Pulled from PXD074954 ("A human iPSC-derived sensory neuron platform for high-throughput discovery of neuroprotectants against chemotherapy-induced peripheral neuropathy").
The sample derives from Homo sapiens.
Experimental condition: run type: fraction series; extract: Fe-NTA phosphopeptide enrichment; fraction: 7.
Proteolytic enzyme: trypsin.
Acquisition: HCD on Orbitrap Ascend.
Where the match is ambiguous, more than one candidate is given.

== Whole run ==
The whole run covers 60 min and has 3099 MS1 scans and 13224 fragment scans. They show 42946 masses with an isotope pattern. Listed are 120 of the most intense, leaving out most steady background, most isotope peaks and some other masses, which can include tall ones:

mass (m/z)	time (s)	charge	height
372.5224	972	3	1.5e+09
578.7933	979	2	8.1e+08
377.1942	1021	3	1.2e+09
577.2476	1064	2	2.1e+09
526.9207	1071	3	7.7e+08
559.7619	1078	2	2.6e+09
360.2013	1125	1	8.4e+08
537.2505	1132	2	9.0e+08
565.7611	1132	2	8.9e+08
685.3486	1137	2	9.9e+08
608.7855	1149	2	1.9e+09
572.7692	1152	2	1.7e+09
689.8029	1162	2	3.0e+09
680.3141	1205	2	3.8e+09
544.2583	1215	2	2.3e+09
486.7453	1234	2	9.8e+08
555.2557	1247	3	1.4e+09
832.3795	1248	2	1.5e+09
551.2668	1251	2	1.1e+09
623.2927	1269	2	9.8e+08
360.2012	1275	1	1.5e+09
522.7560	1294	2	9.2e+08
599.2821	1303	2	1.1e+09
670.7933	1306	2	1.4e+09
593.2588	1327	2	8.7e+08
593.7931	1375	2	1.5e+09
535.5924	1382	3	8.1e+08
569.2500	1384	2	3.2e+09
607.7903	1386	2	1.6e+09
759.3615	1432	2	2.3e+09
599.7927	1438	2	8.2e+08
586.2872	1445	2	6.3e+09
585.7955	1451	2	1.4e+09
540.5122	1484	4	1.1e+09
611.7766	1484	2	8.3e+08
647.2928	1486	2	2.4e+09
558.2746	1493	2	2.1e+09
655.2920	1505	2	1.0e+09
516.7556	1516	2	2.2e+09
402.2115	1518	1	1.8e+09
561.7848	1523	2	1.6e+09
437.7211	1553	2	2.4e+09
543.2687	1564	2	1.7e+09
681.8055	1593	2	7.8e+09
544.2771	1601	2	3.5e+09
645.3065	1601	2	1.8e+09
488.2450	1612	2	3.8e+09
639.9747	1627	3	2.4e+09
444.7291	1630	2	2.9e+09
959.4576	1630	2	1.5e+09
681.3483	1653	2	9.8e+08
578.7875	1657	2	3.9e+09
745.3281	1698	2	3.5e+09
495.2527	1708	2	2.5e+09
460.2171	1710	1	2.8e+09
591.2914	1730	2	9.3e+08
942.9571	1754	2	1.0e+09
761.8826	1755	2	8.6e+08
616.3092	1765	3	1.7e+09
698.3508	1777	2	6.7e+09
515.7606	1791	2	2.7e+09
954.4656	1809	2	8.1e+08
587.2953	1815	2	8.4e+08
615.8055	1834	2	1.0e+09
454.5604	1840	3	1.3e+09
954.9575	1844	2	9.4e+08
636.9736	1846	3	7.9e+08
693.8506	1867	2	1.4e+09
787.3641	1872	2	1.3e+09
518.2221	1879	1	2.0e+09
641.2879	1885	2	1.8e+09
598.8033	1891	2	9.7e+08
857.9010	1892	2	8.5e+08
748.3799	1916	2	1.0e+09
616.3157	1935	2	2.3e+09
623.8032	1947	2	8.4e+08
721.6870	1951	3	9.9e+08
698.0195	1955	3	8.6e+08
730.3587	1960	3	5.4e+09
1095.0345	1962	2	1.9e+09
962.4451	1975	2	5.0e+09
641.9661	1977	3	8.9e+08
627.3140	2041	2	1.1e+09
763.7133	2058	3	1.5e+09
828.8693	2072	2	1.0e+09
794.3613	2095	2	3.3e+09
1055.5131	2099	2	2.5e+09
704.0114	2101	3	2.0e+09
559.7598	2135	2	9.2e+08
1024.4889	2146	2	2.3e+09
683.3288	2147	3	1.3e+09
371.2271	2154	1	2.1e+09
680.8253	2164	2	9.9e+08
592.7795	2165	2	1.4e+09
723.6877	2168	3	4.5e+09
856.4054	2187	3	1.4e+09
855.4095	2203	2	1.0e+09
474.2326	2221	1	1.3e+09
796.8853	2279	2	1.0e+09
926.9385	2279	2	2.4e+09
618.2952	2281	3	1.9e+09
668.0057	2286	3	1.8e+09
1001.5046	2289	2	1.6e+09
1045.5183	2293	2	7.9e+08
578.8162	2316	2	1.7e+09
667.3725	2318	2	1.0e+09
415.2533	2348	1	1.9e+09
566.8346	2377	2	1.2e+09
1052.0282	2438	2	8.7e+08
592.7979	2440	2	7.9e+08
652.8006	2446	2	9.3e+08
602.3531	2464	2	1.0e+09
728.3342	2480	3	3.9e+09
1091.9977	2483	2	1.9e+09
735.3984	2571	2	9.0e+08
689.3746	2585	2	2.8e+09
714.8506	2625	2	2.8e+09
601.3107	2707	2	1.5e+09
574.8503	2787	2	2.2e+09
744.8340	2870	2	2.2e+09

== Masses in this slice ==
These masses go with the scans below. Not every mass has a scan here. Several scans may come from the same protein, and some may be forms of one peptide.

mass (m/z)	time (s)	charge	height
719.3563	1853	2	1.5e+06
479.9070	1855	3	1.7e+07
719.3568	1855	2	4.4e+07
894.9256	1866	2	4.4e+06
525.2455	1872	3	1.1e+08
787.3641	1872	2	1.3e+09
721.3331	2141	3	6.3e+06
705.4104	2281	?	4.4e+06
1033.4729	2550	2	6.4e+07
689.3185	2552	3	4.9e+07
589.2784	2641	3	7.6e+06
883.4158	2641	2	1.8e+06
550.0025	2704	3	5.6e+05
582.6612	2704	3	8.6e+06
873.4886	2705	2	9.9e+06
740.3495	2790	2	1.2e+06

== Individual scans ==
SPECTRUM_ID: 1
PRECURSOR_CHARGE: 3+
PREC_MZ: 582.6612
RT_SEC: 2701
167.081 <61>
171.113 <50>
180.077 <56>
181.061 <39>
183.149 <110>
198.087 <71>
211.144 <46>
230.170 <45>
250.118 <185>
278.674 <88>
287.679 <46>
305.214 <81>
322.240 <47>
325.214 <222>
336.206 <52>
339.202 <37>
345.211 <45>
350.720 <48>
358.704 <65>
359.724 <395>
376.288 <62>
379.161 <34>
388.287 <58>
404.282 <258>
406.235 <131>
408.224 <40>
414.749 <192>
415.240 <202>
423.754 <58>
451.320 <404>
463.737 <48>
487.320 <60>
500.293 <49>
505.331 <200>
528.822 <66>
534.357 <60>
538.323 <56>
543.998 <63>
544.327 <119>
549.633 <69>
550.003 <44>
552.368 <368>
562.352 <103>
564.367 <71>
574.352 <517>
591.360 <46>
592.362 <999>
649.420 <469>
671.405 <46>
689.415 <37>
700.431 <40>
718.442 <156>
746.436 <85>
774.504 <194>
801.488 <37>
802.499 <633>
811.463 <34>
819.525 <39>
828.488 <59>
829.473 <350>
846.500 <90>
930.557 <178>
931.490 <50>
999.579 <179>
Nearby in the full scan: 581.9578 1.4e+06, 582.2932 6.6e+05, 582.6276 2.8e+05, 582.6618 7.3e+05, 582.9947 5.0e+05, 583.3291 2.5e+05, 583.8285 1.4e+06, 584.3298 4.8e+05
Fragment ions: 451.320 is y1 +K[TMTpro], 552.368 is y2 +T, 649.420 is y3 +P, 325.214 is y3²⁺, 404.282 is b1 +[TMTpro]-V, 505.331 is b2 +T, 592.362 is b3 +S, 689.415 is b4 +P, 802.499 is b5 +L, 930.557 is b6 +Q, 534.357 is y2-H2O, 718.442 is y4-H3PO4, 359.724 is y4-H3PO4²⁺, 846.500 is y5-H3PO4, 423.754 is y5-H3PO4²⁺, 463.737 is y5-H2O²⁺, 528.822 is y7-H3PO4²⁺, 487.320 is b2-H2O, 574.352 is b3-H2O, 671.405 is b4-H2O, 999.579 is b7-H3PO4, 376.288 is a1, 564.367 is a3, 774.504 is a5, 550.003 is precursor-H3PO4³⁺, 183.149 is int(PL-CO), 211.144 is int(PL), 339.202 is int(PLQ), 305.214 is cleaved tag
Peptide matches: {"[TMTpro]-VTSPLQS[Phospho]PTK[TMTpro]": "99%"}

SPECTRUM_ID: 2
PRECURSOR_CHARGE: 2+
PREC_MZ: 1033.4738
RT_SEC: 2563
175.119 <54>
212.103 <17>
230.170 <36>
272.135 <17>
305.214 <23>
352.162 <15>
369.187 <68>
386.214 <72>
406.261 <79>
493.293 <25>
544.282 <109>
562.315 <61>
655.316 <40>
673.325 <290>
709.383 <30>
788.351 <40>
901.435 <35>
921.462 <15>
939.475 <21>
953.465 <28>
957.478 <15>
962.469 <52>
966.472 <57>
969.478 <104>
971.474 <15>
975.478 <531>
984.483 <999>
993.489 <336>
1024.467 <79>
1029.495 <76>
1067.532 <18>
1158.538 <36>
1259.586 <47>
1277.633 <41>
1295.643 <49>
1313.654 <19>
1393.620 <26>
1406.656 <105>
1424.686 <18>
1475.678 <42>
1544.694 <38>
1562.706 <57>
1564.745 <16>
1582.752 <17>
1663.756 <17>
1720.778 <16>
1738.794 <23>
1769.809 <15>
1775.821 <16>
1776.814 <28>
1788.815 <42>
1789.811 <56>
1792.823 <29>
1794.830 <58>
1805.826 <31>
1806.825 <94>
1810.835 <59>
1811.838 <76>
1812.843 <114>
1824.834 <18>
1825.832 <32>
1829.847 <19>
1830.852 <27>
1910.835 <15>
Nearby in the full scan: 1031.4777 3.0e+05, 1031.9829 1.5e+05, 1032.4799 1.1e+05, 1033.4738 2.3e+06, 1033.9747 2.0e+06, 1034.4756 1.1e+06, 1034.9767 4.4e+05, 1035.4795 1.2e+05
Fragment ions: 175.119 is y1 +R, 386.214 is y3 +PN, 544.282 is y5 +GT, 673.325 is y6 +E, 788.351 is y7 +D, 901.435 is y8 +L, 1029.495 is y9 +Q, 1158.538 is y10 +E, 1259.586 is y11 +T, 1406.656 is y12 +F, 406.261 is b1 +[TMTpro]-T, 493.293 is b2 +S, 1393.620 is b9, 272.135 is y2-NH3, 369.187 is y3-NH3, 655.316 is y6-H2O, 1475.678 is y13-H3PO4, 1562.706 is y14-H3PO4, 562.315 is b3-H3PO4, 709.383 is b4-H3PO4, 939.475 is b6-H3PO4, 1067.532 is b7-H3PO4, 1295.643 is b9-H3PO4, 1424.686 is b10-H3PO4, 1582.752 is b12-H3PO4, 984.483 is precursor-H3PO4²⁺, 1024.467 is precursor-H2O²⁺, 212.103 is int(PN), 305.214 is cleaved tag
Peptide matches: {"[TMTpro]-TSS[Phospho]FTEQLDEGTPNR": "99%"}

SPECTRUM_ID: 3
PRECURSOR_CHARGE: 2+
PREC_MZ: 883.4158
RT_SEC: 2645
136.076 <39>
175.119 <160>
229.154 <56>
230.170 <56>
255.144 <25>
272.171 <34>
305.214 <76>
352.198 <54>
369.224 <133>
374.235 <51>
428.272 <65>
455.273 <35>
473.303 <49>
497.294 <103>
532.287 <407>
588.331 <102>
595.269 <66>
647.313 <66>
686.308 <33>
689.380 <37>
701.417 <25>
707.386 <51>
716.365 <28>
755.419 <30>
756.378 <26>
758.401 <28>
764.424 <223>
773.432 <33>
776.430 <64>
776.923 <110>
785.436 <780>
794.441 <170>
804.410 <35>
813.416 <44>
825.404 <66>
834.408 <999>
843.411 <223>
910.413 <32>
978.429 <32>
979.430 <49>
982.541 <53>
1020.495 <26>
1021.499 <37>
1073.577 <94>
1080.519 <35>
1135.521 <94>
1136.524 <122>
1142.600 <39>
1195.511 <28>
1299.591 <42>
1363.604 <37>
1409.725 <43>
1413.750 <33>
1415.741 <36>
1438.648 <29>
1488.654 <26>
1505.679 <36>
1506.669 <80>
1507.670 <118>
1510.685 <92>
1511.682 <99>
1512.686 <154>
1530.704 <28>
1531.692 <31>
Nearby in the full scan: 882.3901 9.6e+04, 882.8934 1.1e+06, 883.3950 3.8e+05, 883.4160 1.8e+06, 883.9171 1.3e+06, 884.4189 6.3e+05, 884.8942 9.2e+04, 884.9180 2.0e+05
Fragment ions: 175.119 is y1 +R, 428.272 is y3 +PR, 595.269 is y4 +S[Phospho], 1080.519 is y9, 686.308 is b3 +[TMTpro]-S[Phospho]VD, 497.294 is y4-H3PO4, 982.541 is y9-H3PO4, 473.303 is b2-H3PO4, 588.331 is b3-H3PO4, 701.417 is b4-H3PO4, 1073.577 is b8-H3PO4, 305.214 is cleaved tag
Peptide matches: {"[TMTpro]-S[Phospho]VDISLGDS[Phospho]PRR": "90%"}

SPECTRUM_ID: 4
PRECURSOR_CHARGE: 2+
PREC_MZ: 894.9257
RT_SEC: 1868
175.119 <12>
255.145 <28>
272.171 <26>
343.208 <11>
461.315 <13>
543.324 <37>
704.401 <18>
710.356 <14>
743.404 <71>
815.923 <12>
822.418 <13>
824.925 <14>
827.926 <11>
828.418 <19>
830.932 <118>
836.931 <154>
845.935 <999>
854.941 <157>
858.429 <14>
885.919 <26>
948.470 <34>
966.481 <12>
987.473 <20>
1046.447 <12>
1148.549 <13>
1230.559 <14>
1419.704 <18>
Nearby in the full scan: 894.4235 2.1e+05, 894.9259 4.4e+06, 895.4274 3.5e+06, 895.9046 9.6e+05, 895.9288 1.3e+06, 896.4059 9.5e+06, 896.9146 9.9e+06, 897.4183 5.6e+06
Fragment ions: 175.119 is y1 +R, 272.171 is y2 +P, 343.208 is y3 +A, 543.324 is y5 +SL, 743.404 is y7 +AE, 858.429 is y8 +D, 987.473 is y9 +E, 461.315 is b1 +[TMTpro]-R, 1046.447 is b6, 255.145 is y2-NH3, 1230.559 is y12-H3PO4, 704.401 is b4-H3PO4, 948.470 is b6-H3PO4, 1148.549 is b8-H3PO4, 1419.704 is b11-H3PO4, 710.356 is b11-H3PO4²⁺, 845.935 is precursor-H3PO4²⁺, 885.919 is precursor-H2O²⁺
Peptide matches: {"[TMTpro]-RSSS[Phospho]EDAESLAPR": "35%", "[TMTpro]-RS[Phospho]SSEDAESLAPR": "35%", "[TMTpro]-RSS[Phospho]SEDAESLAPR": "25%"}
Positional isomers that this scan does not fully resolve.

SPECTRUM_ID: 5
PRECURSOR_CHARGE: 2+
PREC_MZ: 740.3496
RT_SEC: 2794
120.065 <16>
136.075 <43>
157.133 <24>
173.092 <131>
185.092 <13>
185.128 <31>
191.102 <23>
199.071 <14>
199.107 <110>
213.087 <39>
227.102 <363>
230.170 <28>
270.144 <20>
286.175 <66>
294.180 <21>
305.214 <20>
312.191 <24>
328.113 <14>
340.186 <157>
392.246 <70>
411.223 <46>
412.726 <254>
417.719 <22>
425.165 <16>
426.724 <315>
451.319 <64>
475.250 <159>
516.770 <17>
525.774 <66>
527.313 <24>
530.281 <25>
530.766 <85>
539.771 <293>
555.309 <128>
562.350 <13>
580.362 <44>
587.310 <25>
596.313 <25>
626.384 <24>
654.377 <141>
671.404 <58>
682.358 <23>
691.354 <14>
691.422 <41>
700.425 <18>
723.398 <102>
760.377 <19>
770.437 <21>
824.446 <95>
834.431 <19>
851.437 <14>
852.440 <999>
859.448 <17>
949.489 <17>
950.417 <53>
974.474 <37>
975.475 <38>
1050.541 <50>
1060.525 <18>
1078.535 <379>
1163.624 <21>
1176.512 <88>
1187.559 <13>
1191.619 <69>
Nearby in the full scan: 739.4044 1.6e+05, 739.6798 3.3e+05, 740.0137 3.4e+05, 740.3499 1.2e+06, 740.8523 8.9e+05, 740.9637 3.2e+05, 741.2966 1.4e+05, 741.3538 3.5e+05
Fragment ions: 120.065 is y1 +T, 191.102 is y2 +A, 530.281 is y5 +PEL, 392.246 is b1 +[TMTpro]-S, 555.309 is b2 +Y, 654.377 is b3 +V, 950.417 is b5 +S[Phospho]E, 1176.512 is b7 +PE, 173.092 is y2-H2O, 286.175 is y3-H2O, 723.398 is b4-H3PO4, 852.440 is b5-H3PO4, 949.489 is b6-H3PO4, 1078.535 is b7-H3PO4, 1191.619 is b8-H3PO4, 527.313 is a2, 626.384 is a3, 691.354 is precursor-H3PO4²⁺, 157.133 is int(LA-CO), 185.128 is int(LA), 199.107 is int(EP-CO), 227.102 is int(EP), 340.186 is int(PEL), 411.223 is int(PELA), 136.075 is imm(Y), 305.214 is cleaved tag
Peptide matches: {"[TMTpro]-SYVS[Phospho]EPELAT": "99%"}

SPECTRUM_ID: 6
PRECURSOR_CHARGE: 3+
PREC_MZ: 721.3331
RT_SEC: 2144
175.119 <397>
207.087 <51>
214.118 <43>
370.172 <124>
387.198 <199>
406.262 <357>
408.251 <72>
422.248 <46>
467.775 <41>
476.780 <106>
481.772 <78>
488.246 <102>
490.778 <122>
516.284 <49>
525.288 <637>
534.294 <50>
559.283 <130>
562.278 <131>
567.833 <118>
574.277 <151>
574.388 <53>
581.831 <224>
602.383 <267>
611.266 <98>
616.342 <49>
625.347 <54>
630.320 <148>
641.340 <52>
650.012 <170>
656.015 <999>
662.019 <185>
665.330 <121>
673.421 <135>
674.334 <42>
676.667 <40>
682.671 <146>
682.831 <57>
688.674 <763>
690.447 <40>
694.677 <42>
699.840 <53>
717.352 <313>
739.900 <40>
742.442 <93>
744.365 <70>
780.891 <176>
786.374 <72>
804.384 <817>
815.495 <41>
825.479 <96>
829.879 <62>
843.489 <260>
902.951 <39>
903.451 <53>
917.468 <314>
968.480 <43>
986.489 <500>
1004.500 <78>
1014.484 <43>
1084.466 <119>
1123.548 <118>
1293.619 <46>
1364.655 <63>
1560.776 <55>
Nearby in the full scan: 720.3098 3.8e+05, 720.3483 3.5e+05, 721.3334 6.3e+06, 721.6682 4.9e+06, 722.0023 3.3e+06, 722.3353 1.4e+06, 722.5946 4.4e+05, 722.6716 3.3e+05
Fragment ions: 175.119 is y1 +R, 387.198 is y3 +PD, 488.246 is y4 +T, 559.283 is y5 +A, 630.320 is y6 +A, 717.352 is y7 +S, 804.384 is y8 +S, 917.468 is y9 +I, 1084.466 is y10 +S[Phospho], 611.266 is y11²⁺ +H, 406.262 is b1 +[TMTpro]-T, 602.383 is b3 +PV, 673.421 is b4 +A, 370.172 is y3-NH3, 786.374 is y8-H2O, 986.489 is y10-H3PO4, 1123.548 is y11-H3PO4, 562.278 is y11-H3PO4²⁺, 829.879 is y16-H3PO4²⁺, 742.442 is b5-H3PO4, 843.489 is b6-H3PO4, 490.778 is b7-H3PO4²⁺, 574.277 is b8-H3PO4²⁺, 674.334 is b10-H3PO4²⁺, 574.388 is a3, 688.674 is precursor-H3PO4³⁺
Peptide matches: {"[TMTpro]-TPVAS[Phospho]THS[Phospho]ISSAATPDR": "90%", "[TMTpro]-TPVAST[Phospho]HS[Phospho]ISSAATPDR": "10%"}
Positional isomers that this scan does not fully resolve.

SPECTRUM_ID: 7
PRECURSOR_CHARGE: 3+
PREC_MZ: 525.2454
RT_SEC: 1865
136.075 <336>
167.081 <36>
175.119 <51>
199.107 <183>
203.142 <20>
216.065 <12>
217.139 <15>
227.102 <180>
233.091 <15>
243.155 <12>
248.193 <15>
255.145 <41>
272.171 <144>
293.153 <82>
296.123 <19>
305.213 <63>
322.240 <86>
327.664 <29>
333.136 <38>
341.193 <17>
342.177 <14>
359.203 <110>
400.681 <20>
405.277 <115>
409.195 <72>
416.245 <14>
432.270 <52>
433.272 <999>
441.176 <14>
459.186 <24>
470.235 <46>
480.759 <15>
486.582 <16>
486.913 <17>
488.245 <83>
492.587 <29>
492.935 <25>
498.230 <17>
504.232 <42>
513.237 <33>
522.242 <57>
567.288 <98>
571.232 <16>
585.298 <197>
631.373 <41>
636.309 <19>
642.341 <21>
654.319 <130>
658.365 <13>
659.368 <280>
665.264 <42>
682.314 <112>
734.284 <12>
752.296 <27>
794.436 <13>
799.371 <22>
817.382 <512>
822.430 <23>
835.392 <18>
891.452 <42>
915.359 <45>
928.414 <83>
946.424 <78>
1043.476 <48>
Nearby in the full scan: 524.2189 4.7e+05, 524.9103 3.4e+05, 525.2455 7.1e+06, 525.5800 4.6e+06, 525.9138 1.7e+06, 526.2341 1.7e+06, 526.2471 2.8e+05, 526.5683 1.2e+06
Fragment ions: 175.119 is y1 +R, 272.171 is y2 +P, 359.203 is y3 +S, 488.245 is y4 +E, 585.298 is y5 +P, 293.153 is y5²⁺, 752.296 is y6 +S[Phospho], 915.359 is y7 +Y, 571.232 is y9²⁺ +PE, 433.272 is b1 +[TMTpro]-Q, 659.368 is b3 +PE, 822.430 is b4 +Y, 255.145 is y2-NH3, 341.193 is y3-H2O, 342.177 is y3-NH3, 470.235 is y4-H2O, 567.288 is y5-H2O, 654.319 is y6-H3PO4, 734.284 is y6-H2O, 327.664 is y6-H3PO4²⁺, 817.382 is y7-H3PO4, 409.195 is y7-H3PO4²⁺, 946.424 is y8-H3PO4, 1043.476 is y9-H3PO4, 522.242 is y9-H3PO4²⁺, 642.341 is b3-NH3, 891.452 is b5-H3PO4, 405.277 is a1, 631.373 is a3, 794.436 is a4, 492.587 is precursor-H3PO4³⁺, 199.107 is int(PE-CO), 227.102 is int(PE), 136.075 is imm(Y), 305.213 is cleaved tag
Peptide matches: {"[TMTpro]-QPEYS[Phospho]PESPR": "99%"}

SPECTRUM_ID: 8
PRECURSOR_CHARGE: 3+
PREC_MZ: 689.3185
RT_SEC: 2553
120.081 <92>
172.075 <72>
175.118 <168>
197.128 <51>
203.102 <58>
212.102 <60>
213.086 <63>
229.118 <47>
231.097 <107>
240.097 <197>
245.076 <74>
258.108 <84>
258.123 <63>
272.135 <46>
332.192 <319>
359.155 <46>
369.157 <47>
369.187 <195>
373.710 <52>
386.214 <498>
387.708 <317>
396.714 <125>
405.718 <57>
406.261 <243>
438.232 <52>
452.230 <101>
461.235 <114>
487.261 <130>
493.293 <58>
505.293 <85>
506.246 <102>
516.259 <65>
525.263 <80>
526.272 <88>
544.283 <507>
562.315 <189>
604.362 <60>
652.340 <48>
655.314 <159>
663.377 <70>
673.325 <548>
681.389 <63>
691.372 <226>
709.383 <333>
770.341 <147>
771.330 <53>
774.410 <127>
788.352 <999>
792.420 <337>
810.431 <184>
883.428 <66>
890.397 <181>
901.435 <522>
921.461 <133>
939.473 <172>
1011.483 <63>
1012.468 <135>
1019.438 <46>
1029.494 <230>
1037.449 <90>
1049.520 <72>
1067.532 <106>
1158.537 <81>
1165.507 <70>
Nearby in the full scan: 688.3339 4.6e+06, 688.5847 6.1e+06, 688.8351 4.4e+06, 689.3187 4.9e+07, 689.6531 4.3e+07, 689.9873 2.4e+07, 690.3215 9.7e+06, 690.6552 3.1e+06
Same neutral mass as scan 2, at another charge and at about the same time. Shared peaks include scan 2's y1, y3, y5, y6, y7, y8, y9 and y10.
Fragment ions: 175.118 is y1 +R, 386.214 is y3 +PN, 487.261 is y4 +T, 544.283 is y5 +G, 673.325 is y6 +E, 788.352 is y7 +D, 901.435 is y8 +L, 1029.494 is y9 +Q, 1158.537 is y10 +E, 406.261 is b1 +[TMTpro]-T, 493.293 is b2 +S, 1037.449 is b6, 1165.507 is b7 +Q, 272.135 is y2-NH3, 369.187 is y3-NH3, 526.272 is y5-H2O, 655.314 is y6-H2O, 770.341 is y7-H2O, 771.330 is y7-NH3, 883.428 is y8-H2O, 1011.483 is y9-H2O, 1012.468 is y9-NH3, 506.246 is y9-H2O²⁺, 562.315 is b3-H3PO4, 709.383 is b4-H3PO4, 810.431 is b5-H3PO4, 890.397 is b5-H2O, 939.473 is b6-H3PO4, 1019.438 is b6-H2O, 1067.532 is b7-H3PO4, 203.102 is int(TE-CO), 212.102 is int(PN), 213.086 is int(TE-H2O), 229.118 is int(LD), 231.097 is int(TE), 240.097 is int(EQ-H2O), 245.076 is int(DE), 258.108 is int(EQ), 359.155 is int(TEQ), 120.081 is imm(F)
Peptide matches: {"[TMTpro]-TSS[Phospho]FTEQLDEGTPNR": "95%"}

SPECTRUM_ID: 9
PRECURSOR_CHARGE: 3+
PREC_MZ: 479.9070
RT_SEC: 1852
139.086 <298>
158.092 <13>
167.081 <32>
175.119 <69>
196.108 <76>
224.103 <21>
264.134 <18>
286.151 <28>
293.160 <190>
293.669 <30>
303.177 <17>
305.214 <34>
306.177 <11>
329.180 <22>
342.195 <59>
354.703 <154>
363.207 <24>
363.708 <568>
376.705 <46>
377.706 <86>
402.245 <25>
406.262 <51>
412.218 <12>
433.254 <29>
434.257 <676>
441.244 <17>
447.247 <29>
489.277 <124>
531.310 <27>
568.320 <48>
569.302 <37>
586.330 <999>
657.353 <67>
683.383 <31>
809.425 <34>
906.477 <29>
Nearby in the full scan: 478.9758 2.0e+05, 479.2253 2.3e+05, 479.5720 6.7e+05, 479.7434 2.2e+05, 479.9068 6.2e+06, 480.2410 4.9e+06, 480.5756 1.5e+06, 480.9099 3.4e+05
Fragment ions: 175.119 is y1 +R, 303.177 is y2 +Q, 402.245 is y3 +V, 489.277 is y4 +S, 586.330 is y5 +P, 293.669 is y5²⁺, 683.383 is y6 +P, 342.195 is y6²⁺, 434.257 is b1 +[TMTpro]-E, 531.310 is b2 +P, 158.092 is y1-NH3, 286.151 is y2-NH3, 568.320 is y5-H2O, 569.302 is y5-NH3, 376.705 is y7-H3PO4²⁺, 809.425 is y8-H3PO4, 906.477 is y9-H3PO4, 657.353 is b4-H3PO4, 406.262 is a1, 447.247 is precursor-H3PO4³⁺, 412.218 is int(PSVQ), 305.214 is cleaved tag
Peptide matches: {"[TMTpro]-EPGS[Phospho]PPSVQR": "99%"}

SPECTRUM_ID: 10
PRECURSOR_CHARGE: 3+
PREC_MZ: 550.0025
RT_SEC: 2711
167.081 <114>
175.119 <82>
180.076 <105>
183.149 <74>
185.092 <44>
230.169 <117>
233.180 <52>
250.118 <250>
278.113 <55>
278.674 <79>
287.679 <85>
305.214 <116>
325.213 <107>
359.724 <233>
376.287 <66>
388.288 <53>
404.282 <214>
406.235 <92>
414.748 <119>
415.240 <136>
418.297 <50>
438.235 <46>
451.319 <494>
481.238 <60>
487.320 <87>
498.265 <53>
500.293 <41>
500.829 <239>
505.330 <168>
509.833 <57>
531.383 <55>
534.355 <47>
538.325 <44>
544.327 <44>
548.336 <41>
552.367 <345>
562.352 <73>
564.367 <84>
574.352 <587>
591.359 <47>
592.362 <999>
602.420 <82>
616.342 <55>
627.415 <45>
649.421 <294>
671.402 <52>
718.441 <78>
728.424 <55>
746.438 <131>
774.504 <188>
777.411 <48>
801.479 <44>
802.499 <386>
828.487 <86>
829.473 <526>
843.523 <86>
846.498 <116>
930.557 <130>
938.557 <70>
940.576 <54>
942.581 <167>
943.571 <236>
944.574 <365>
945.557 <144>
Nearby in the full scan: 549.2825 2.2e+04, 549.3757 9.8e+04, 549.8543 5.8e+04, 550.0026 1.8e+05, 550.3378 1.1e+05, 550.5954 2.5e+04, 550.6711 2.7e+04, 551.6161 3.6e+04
Compared with scan 1, the neutral mass is about 97.98 Da lighter. Recurring here: scan 1's b2, b3, b5, b6, y1, y2, y3 and y3²⁺.
Fragment ions: 451.319 is y1 +K[TMTpro], 552.367 is y2 +T, 649.421 is y3 +P, 325.213 is y3²⁺, 718.441 is y4 +S[Dehydrated], 359.724 is y4²⁺, 846.498 is y5 +Q, 404.282 is b1 +[TMTpro]-V, 505.330 is b2 +T, 592.362 is b3 +S, 802.499 is b5 +PL, 930.557 is b6 +Q, 534.355 is y2-H2O, 828.487 is y5-H2O, 829.473 is y5-NH3, 414.748 is y5-H2O²⁺, 415.240 is y5-NH3²⁺, 487.320 is b2-H2O, 574.352 is b3-H2O, 671.402 is b4-H2O, 376.287 is a1, 564.367 is a3, 774.504 is a5, 544.327 is precursor-NH3³⁺, 167.081 is int(S[Dehydrated]P), 185.092 is int(SP), 305.214 is cleaved tag
Peptide matches: {"[TMTpro]-VTSPLQS[Dehydrated]PTK[TMTpro]": "90%"}

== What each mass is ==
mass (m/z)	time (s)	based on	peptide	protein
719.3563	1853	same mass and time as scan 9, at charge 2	[TMTpro]-EPGS[Phospho]PPSVQR	CCDC86
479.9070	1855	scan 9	[TMTpro]-EPGS[Phospho]PPSVQR	CCDC86
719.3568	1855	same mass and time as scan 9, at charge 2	[TMTpro]-EPGS[Phospho]PPSVQR	CCDC86
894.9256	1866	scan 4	[TMTpro]-RSSS[Phospho]EDAESLAPR (site uncertain)	LARP7
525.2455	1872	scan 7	[TMTpro]-QPEYS[Phospho]PESPR	CCDC86
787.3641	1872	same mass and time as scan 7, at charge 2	[TMTpro]-QPEYS[Phospho]PESPR	CCDC86
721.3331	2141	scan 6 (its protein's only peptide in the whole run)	[TMTpro]-TPVAS[Phospho]THS[Phospho]ISSAATPDR (site uncertain)	MARK3 (rests on one peptide)
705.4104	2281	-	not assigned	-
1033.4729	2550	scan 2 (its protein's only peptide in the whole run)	[TMTpro]-TSS[Phospho]FTEQLDEGTPNR	GOLGA4 (rests on one peptide)
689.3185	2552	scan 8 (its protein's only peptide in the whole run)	[TMTpro]-TSS[Phospho]FTEQLDEGTPNR	GOLGA4 (rests on one peptide)
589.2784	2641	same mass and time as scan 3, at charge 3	[TMTpro]-S[Phospho]VDISLGDS[Phospho]PRR	PLEKHA7
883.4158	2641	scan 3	[TMTpro]-S[Phospho]VDISLGDS[Phospho]PRR	PLEKHA7
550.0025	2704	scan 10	[TMTpro]-VTSPLQS[Dehydrated]PTK[TMTpro]	PLEKHA7
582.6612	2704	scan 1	[TMTpro]-VTSPLQS[Phospho]PTK[TMTpro]	PLEKHA7
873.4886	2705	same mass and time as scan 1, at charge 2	[TMTpro]-VTSPLQS[Phospho]PTK[TMTpro]	PLEKHA7
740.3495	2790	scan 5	[TMTpro]-SYVS[Phospho]EPELAT	PLEKHA7

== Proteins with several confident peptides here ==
- Scans 1, 3, 5 and 10: 3 peptides of Pleckstrin homology domain-containing family A member 7 (PLEKHA7, Q6IQ23). These scans cover residues 604-615, 901-910 and 983-992 of its 1121 residues.
- Scans 7 and 9: 2 peptides of Coiled-coil domain-containing protein 86 (CCDC86, Q9H6F5). These scans cover residues 44-53 and 106-115 of its 360 residues.